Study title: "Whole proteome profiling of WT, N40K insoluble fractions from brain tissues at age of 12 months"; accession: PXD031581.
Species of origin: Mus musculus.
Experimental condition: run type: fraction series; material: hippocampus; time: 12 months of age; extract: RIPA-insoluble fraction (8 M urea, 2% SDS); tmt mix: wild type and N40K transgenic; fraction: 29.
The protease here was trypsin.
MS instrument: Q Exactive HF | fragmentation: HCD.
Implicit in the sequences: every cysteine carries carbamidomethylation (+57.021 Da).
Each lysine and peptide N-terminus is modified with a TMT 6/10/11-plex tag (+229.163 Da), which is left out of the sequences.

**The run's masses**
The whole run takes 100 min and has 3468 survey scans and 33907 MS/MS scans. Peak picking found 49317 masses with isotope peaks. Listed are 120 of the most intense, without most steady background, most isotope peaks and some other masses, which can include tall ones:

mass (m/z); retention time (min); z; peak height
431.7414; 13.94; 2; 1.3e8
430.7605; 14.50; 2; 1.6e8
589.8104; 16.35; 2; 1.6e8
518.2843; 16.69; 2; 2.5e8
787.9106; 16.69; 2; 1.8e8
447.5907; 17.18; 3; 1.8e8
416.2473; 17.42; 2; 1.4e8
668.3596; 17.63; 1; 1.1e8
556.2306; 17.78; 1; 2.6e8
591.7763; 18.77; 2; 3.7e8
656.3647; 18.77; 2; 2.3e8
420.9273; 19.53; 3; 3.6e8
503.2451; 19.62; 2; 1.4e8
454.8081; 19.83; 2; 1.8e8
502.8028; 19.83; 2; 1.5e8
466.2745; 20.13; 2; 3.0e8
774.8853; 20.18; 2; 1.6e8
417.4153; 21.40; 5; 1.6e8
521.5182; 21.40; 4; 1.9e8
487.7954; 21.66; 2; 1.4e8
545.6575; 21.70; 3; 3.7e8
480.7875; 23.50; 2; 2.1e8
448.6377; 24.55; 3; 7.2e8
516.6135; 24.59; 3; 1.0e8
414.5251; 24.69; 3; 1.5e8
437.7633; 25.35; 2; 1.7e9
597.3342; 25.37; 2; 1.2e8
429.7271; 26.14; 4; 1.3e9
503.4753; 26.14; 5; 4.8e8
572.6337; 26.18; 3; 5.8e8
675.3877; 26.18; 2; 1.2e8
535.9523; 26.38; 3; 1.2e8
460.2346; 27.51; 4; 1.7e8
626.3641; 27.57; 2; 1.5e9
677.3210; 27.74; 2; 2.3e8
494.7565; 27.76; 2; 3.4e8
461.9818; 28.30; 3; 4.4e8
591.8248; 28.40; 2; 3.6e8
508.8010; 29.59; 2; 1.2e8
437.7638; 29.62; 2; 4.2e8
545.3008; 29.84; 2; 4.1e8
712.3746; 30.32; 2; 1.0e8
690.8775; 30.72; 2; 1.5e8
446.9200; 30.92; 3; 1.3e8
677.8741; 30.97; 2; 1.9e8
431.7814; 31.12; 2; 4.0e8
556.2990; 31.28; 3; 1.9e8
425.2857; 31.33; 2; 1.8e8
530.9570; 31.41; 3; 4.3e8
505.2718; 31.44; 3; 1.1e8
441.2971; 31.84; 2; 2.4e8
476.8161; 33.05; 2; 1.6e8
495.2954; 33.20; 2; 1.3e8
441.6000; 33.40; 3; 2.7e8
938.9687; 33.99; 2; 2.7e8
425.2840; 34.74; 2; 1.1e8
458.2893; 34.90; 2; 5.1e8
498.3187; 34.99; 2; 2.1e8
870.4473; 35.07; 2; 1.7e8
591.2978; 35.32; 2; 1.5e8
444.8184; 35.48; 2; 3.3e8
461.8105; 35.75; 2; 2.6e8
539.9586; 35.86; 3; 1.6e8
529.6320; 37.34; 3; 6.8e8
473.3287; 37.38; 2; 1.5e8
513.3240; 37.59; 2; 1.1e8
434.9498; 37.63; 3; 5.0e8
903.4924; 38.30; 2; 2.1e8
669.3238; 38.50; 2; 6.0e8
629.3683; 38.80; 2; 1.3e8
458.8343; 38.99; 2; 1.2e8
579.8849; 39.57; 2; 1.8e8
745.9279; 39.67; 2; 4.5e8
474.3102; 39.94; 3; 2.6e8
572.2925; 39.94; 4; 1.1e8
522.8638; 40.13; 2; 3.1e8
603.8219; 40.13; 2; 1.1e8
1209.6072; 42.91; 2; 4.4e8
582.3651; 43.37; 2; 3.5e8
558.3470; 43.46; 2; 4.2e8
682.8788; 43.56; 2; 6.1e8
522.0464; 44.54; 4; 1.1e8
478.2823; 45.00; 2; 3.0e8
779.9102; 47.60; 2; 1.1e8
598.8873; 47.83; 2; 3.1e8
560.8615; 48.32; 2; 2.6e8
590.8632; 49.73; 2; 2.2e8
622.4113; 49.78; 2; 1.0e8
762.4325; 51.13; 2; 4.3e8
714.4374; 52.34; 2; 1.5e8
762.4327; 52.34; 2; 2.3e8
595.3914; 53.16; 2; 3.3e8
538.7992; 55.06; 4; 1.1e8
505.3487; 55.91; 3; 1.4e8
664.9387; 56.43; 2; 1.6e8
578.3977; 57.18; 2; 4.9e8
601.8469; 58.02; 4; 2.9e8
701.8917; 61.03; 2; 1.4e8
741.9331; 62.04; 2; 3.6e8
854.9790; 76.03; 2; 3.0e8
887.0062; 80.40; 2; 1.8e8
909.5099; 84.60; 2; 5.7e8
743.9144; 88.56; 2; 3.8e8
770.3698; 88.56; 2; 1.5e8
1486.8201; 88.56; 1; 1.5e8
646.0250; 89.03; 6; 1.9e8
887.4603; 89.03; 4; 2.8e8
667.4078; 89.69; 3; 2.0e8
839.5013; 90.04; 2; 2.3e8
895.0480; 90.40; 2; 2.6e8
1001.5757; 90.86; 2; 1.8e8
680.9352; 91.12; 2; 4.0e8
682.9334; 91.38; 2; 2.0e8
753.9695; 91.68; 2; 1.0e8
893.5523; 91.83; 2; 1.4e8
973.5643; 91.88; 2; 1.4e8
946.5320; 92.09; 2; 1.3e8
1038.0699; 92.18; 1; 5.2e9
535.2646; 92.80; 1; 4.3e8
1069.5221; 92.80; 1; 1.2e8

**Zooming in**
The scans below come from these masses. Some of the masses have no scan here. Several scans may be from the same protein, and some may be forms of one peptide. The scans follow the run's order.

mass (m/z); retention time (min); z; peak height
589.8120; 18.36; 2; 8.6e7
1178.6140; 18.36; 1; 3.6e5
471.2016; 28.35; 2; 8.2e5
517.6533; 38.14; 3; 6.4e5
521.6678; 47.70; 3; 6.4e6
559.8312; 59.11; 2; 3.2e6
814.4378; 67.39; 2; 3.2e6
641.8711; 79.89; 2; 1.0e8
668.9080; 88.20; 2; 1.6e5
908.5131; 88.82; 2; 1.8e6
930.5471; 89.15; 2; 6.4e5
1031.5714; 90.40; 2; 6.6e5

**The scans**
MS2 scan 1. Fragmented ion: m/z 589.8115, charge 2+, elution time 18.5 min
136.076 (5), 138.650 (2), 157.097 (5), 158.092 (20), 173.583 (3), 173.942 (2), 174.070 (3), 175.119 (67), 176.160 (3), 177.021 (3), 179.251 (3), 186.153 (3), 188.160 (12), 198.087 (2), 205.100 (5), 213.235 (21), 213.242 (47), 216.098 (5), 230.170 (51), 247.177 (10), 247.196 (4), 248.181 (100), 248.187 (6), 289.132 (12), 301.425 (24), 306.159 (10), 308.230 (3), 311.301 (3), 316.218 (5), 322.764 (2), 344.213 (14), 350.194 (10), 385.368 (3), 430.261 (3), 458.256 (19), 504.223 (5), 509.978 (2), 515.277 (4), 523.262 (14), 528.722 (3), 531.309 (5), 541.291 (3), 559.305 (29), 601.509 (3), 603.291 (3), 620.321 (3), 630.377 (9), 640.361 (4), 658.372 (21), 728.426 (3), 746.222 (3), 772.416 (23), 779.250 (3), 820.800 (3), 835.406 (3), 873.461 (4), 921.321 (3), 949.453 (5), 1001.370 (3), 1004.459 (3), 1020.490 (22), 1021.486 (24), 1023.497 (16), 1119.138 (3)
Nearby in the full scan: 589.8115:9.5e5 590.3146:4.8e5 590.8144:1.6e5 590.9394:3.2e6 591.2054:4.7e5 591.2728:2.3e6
ID: NNTVNTMR
Chance of being right: 99%
Protein: Glycogen phosphorylase, brain form (Pygb, Q8CI94) (or a close relative)
Assignments:
175.119 → y(1)
306.159 → y(2)
620.321 → y(5)
835.406 → y(7)
344.213 → b(1)
458.256 → b(2)
559.305 → b(3)
658.372 → b(4)
772.416 → b(5)
873.461 → b(6)
158.092 → y(1)-17
289.132 → y(2)-17
504.223 → y(4)-17
603.291 → y(5)-17
541.291 → b(3)-18
640.361 → b(4)-18
316.218 → a(1)
430.261 → a(2)
531.309 → a(3)
630.377 → a(4)
230.170 → cleaved tag

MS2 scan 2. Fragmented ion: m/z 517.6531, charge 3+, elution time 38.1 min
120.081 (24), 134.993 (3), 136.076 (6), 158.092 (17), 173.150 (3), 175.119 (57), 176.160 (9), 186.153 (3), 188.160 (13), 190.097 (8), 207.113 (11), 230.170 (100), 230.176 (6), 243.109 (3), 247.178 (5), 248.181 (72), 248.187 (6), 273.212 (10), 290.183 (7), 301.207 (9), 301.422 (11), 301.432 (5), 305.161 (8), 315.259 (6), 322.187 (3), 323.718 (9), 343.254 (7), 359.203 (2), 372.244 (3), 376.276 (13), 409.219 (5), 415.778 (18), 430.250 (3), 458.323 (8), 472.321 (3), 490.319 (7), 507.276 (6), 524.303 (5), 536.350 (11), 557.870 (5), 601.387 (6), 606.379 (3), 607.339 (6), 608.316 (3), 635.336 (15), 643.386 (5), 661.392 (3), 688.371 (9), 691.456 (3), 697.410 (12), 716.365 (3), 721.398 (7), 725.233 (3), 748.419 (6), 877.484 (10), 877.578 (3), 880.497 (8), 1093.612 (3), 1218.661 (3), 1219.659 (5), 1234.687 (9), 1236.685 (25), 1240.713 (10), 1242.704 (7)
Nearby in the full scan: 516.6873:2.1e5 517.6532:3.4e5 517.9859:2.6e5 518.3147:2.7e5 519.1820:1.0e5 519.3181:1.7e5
ID: AATKIQASFR
Chance of being right: 99%
Protein: Neuromodulin (Gap43, P06837)
Assignments:
175.119 → y(1)
322.187 → y(2)
409.219 → y(3)
608.316 → y(5)
721.398 → y(6)
301.207 → b(1)
372.244 → b(2)
415.778 → b(4)(2+)
472.321 → b(5)(2+)
536.350 → b(6)(2+)
158.092 → y(1)-17
305.161 → y(2)-17
606.379 → b(8)-18(2+)
273.212 → a(1)
120.081 → imm. F
230.170 → cleaved tag

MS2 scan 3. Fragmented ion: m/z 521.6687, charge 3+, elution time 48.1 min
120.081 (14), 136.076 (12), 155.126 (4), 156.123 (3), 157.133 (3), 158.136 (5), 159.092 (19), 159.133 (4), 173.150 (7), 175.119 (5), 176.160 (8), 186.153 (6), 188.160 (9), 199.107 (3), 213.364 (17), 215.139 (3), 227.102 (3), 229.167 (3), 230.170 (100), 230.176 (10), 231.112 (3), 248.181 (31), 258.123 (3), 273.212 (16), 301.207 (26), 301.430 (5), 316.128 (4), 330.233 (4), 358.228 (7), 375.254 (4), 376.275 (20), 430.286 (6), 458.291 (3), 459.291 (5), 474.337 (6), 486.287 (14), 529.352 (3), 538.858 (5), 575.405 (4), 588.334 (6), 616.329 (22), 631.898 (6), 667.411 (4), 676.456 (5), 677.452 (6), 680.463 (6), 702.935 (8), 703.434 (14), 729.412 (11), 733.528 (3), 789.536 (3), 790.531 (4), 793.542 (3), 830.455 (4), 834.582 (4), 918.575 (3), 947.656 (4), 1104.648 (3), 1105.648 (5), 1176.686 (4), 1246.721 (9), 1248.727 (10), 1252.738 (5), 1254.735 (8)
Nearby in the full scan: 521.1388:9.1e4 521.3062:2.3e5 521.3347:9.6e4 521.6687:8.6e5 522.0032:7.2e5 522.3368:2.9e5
ID: AWEITKK
Chance of being right: 99%
Protein: Glycogen phosphorylase, brain form (Pygb, Q8CI94) (or a close relative)
Assignments:
376.275 → y(1)
733.528 → y(2)
834.582 → y(3)
947.656 → y(4)
474.337 → y(4)(2+)
538.858 → y(5)(2+)
631.898 → y(6)(2+)
301.207 → b(1)
616.329 → b(3)
729.412 → b(4)
830.455 → b(5)
273.212 → a(1)
459.291 → a(2)
588.334 → a(3)
159.092 → imm. W
230.170 → cleaved tag

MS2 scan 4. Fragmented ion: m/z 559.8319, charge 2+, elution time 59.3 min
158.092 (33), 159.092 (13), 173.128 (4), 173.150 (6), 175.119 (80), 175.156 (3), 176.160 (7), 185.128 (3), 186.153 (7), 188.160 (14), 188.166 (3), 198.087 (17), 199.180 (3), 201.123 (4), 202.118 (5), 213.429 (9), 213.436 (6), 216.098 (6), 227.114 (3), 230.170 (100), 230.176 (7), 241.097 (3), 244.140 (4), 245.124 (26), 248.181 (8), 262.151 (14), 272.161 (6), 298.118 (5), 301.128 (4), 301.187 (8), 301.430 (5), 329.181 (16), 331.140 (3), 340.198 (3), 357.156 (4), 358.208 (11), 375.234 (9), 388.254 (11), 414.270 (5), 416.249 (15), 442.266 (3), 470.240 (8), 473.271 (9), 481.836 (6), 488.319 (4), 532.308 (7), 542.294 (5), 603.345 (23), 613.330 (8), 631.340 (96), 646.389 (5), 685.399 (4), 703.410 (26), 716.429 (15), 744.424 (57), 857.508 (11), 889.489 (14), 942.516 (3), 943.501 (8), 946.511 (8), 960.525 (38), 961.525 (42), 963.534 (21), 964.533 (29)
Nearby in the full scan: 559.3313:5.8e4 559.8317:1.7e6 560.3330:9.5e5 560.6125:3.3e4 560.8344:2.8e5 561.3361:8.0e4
ID: WGSALLSR
Chance of being right: 99%
Protein: Isoform 3 of PEX5-related protein (Pex5l, Q8C437-3) (or a close relative)
Assignments:
175.119 → y(1)
262.151 → y(2)
375.234 → y(3)
488.319 → y(4)
646.389 → y(6)
703.410 → y(7)
416.249 → b(1)
473.271 → b(2)
631.340 → b(4)
744.424 → b(5)
857.508 → b(6)
158.092 → y(1)-17
244.140 → y(2)-18
245.124 → y(2)-17
358.208 → y(3)-17
685.399 → y(7)-18
542.294 → b(3)-18
613.330 → b(4)-18
388.254 → a(1)
532.308 → a(3)
603.345 → a(4)
716.429 → a(5)
173.128 → internal-LS-28
185.128 → internal-AL
198.087 → internal-GSA-18
201.123 → internal-LS
216.098 → internal-GSA
272.161 → internal-SAL
329.181 → internal-GSAL
159.092 → imm. W
230.170 → cleaved tag

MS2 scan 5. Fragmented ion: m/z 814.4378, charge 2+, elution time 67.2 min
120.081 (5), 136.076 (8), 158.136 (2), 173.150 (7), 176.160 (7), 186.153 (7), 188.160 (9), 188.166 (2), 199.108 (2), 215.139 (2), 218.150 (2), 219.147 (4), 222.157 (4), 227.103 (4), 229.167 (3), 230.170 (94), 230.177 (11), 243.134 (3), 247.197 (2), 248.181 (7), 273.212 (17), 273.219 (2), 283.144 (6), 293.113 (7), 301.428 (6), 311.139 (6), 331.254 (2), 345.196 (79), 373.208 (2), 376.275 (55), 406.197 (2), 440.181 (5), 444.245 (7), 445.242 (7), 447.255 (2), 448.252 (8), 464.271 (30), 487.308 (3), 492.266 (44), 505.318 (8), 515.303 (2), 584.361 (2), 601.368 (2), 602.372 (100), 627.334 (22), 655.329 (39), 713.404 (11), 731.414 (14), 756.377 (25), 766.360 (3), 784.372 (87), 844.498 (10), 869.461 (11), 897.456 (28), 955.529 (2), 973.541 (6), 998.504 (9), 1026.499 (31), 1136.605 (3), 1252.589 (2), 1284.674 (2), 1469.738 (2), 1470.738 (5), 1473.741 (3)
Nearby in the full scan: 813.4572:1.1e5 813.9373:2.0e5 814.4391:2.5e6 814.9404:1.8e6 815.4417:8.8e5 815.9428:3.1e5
ID: DFYELEPEK
Chance of being right: 99%
Protein: Glycogen phosphorylase, brain form (Pygb, Q8CI94)
Assignments:
376.275 → y(1)
505.318 → y(2)
602.372 → y(3)
731.414 → y(4)
844.498 → y(5)
973.541 → y(6)
1136.605 → y(7)
345.196 → b(1)
492.266 → b(2)
655.329 → b(3)
784.372 → b(4)
897.456 → b(5)
1026.499 → b(6)
1252.589 → b(8)
487.308 → y(2)-18
584.361 → y(3)-18
713.404 → y(4)-18
955.529 → y(6)-18
766.360 → b(4)-18
464.271 → a(2)
627.334 → a(3)
756.377 → a(4)
869.461 → a(5)
998.504 → a(6)
199.108 → internal-EP-28
215.139 → internal-EL-28
227.103 → internal-EP
243.134 → internal-EL
283.144 → internal-FY-28
293.113 → internal-YE
311.139 → internal-FY
406.197 → internal-YEL
440.181 → internal-FYE
120.081 → imm. F
136.076 → imm. Y
230.170 → cleaved tag

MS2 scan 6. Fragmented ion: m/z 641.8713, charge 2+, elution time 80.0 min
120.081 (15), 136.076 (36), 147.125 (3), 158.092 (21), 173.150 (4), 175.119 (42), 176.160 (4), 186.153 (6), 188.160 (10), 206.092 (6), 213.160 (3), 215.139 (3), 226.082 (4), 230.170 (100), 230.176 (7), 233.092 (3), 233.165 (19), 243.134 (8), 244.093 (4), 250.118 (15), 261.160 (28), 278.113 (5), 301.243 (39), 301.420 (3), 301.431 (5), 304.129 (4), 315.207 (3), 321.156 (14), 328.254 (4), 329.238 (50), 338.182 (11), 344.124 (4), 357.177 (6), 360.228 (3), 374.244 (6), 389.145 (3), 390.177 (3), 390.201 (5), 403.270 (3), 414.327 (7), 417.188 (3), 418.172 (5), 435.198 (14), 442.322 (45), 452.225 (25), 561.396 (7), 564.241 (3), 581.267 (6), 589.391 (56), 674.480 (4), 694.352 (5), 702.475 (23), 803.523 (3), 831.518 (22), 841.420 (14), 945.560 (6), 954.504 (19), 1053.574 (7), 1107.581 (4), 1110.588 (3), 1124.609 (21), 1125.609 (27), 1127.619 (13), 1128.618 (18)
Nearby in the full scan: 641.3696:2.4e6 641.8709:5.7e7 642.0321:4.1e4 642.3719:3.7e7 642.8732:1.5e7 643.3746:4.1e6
ID: VIFLENYR
Chance of being right: 99%
Protein: Glycogen phosphorylase, brain form (Pygb, Q8CI94) (or a close relative)
Assignments:
175.119 → y(1)
338.182 → y(2)
452.225 → y(3)
581.267 → y(4)
694.352 → y(5)
841.420 → y(6)
954.504 → y(7)
329.238 → b(1)
442.322 → b(2)
589.391 → b(3)
702.475 → b(4)
831.518 → b(5)
945.560 → b(6)
158.092 → y(1)-17
321.156 → y(2)-17
435.198 → y(3)-17
564.241 → y(4)-17
301.243 → a(1)
414.327 → a(2)
561.396 → a(3)
674.480 → a(4)
803.523 → a(5)
215.139 → internal-LE-28
226.082 → internal-EN-18
233.165 → internal-IF-28
243.134 → internal-LE
244.093 → internal-EN
250.118 → internal-NY-28
261.160 → internal-IF
278.113 → internal-NY
357.177 → internal-LEN
374.244 → internal-IFL
390.201 → internal-FLE
120.081 → imm. F
136.076 → imm. Y
230.170 → cleaved tag

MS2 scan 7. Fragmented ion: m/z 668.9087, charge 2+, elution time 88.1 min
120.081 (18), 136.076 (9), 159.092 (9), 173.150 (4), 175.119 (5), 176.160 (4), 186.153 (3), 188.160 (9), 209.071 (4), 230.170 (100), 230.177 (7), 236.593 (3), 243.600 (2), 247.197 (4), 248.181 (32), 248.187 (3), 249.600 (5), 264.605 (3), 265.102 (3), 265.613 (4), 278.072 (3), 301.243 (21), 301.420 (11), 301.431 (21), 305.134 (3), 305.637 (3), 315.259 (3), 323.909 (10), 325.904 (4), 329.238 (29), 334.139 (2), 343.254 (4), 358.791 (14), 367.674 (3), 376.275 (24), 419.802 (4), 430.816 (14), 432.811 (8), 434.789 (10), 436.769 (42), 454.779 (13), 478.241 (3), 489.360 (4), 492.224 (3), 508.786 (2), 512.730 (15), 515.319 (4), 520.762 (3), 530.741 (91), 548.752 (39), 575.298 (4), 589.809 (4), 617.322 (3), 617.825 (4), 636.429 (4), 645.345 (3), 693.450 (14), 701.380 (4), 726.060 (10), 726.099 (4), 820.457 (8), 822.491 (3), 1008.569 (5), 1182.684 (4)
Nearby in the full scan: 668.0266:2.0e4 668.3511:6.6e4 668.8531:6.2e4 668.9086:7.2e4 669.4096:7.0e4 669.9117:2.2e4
ID: VWEGFIK
Chance of being right: 99%
Protein: Symplekin (Sympk, Q80X82)
Assignments:
376.275 → y(1)
489.360 → y(2)
636.429 → y(3)
693.450 → y(4)
822.491 → y(5)
1008.569 → y(6)
329.238 → b(1)
515.319 → b(2)
701.380 → b(4)
301.243 → a(1)
120.081 → imm. F
159.092 → imm. W
230.170 → cleaved tag

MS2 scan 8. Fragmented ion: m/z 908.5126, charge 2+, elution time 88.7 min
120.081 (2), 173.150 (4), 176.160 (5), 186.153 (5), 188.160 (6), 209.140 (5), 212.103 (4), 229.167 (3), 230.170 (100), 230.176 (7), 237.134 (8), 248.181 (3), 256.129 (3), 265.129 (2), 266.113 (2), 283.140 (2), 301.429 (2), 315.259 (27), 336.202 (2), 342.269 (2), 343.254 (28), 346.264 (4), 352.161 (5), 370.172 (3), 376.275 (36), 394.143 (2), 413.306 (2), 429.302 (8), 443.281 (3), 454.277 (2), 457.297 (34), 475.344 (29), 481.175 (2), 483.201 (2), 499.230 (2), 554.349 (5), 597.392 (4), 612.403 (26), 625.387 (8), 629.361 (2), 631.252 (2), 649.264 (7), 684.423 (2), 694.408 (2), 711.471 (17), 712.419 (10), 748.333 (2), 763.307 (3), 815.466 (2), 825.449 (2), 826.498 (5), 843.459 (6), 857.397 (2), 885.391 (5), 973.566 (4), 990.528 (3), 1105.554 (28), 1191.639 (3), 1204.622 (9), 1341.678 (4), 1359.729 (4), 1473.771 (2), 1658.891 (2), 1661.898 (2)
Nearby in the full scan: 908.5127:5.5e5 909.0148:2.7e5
ID: INPASMFDVHVK
Chance of being right: 99%
Protein: Glycogen phosphorylase, brain form (Pygb, Q8CI94)
Assignments:
376.275 → y(1)
475.344 → y(2)
612.403 → y(3)
711.471 → y(4)
826.498 → y(5)
973.566 → y(6)
1191.639 → y(8)
1359.729 → y(10)
1473.771 → y(11)
343.254 → b(1)
457.297 → b(2)
554.349 → b(3)
625.387 → b(4)
712.419 → b(5)
843.459 → b(6)
990.528 → b(7)
1105.554 → b(8)
1204.622 → b(9)
1341.678 → b(10)
694.408 → b(5)-18
825.449 → b(6)-18
315.259 → a(1)
429.302 → a(2)
597.392 → a(4)
684.423 → a(5)
815.466 → a(6)
209.140 → internal-VH-28
212.103 → internal-NP
237.134 → internal-VH
256.129 → internal-PAS
283.140 → internal-NPA
336.202 → internal-VHV
352.161 → internal-DVH
370.172 → internal-NPAS
394.143 → internal-MFD
481.175 → internal-SMFD
499.230 → internal-FDVH
649.264 → internal-PASMFD
120.081 → imm. F
230.170 → cleaved tag

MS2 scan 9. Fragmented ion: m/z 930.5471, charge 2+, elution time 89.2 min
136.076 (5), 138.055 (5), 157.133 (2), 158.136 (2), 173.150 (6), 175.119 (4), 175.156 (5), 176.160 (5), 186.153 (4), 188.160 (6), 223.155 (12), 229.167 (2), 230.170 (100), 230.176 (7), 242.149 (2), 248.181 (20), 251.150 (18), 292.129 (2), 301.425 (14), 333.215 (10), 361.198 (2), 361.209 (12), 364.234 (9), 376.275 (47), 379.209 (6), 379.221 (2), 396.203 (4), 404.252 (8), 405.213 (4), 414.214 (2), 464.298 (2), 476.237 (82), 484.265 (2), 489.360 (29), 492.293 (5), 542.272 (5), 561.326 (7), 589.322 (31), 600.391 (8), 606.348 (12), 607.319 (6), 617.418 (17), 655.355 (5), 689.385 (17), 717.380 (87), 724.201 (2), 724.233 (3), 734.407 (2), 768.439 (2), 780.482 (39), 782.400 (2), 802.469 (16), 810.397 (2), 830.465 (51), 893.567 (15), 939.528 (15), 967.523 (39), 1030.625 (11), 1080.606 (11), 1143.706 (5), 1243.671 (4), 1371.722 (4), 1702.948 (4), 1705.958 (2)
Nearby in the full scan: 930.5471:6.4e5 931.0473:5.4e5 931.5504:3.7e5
ID: MDLQLHIYQLK
Chance of being right: 99%
Protein: Calcium-dependent secretion activator 1 (Cadps, Q80TJ1)
Assignments:
376.275 → y(1)
489.360 → y(2)
617.418 → y(3)
780.482 → y(4)
893.567 → y(5)
1030.625 → y(6)
1143.706 → y(7)
361.209 → b(1)
476.237 → b(2)
589.322 → b(3)
717.380 → b(4)
830.465 → b(5)
967.523 → b(6)
484.265 → b(6)(2+)
1080.606 → b(7)
1243.671 → b(8)
1371.722 → b(9)
600.391 → y(3)-17
333.215 → a(1)
561.326 → a(3)
689.385 → a(4)
802.469 → a(5)
939.528 → a(6)
223.155 → internal-LH-28
242.149 → internal-LQ
251.150 → internal-LH
292.129 → internal-YQ
364.234 → internal-LHI
379.209 → internal-QLH
405.213 → internal-IYQ
414.214 → internal-HIY
492.293 → internal-LQLH
542.272 → internal-HIYQ
136.076 → imm. Y
230.170 → cleaved tag

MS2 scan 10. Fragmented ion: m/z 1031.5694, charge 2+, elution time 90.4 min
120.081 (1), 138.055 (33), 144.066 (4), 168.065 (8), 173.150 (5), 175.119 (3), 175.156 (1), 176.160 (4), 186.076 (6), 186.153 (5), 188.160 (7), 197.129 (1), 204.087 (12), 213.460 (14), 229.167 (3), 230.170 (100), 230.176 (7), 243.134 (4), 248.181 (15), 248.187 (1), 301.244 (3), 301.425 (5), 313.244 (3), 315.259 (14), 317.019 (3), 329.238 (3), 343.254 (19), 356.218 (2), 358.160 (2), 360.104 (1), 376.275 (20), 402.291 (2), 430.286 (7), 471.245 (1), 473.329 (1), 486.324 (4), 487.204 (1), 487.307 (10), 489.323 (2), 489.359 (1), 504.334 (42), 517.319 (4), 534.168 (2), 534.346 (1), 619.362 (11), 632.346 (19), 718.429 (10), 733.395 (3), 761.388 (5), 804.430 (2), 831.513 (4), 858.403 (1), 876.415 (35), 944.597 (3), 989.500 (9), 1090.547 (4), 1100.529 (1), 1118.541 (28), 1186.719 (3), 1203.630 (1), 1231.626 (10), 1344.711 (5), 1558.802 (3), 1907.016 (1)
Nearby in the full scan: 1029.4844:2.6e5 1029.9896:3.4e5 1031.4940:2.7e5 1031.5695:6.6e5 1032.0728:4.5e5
ID: LSSDEDLEIIVDQK
Chance of being right: 99%
Protein: Isoform 3 of PEX5-related protein (Pex5l, Q8C437-3) (or a close relative)
Assignments:
376.275 → y(1)
504.334 → y(2)
619.362 → y(3)
718.429 → y(4)
831.513 → y(5)
944.597 → y(6)
1186.719 → y(8)
343.254 → b(1)
430.286 → b(2)
517.319 → b(3)
632.346 → b(4)
761.388 → b(5)
876.415 → b(6)
989.500 → b(7)
1118.541 → b(8)
1231.626 → b(9)
1344.711 → b(10)
1558.802 → b(12)
486.324 → y(2)-18
487.307 → y(2)-17
858.403 → b(6)-18
1100.529 → b(8)-18
315.259 → a(1)
402.291 → a(2)
489.323 → a(3)
733.395 → a(5)
1090.547 → a(8)
1203.630 → a(9)
243.134 → internal-LE
356.218 → internal-LEI
358.160 → internal-EDL
360.104 → internal-DED
471.245 → internal-DLEI
487.204 → internal-EDLE
230.170 → cleaved tag

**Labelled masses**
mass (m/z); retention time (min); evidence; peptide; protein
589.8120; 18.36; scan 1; NNTVNTMR; Pygb (or a close relative)
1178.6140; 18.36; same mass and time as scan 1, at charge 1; NNTVNTMR; Pygb (or a close relative)
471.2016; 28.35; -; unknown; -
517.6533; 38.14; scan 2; AATKIQASFR; Gap43
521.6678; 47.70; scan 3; AWEITKK; Pygb (or a close relative)
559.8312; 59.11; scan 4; WGSALLSR; Pex5l (or a close relative)
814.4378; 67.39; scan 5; DFYELEPEK; Pygb
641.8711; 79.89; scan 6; VIFLENYR; Pygb (or a close relative)
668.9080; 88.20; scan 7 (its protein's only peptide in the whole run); VWEGFIK; Sympk (rests on one peptide)
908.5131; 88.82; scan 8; INPASMFDVHVK; Pygb
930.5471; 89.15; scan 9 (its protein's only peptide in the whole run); MDLQLHIYQLK; Cadps (rests on one peptide)
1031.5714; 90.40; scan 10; LSSDEDLEIIVDQK; Pex5l (or a close relative)

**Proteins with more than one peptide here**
- Scans 1, 3, 5, 6 and 8: 5 peptides of Glycogen phosphorylase, brain form (Pygb, Q8CI94). These scans cover residues 236-243, 365-371, 471-479, 558-569 and 643-650 of its 843 residues. 3 of the peptides could also come from a close relative.
- Scans 4 and 10: 2 peptides of Isoform 3 of PEX5-related protein (Pex5l, Q8C437-3). These scans cover residues 41-54 and 240-247 of its 615 residues. Each could also come from a close relative.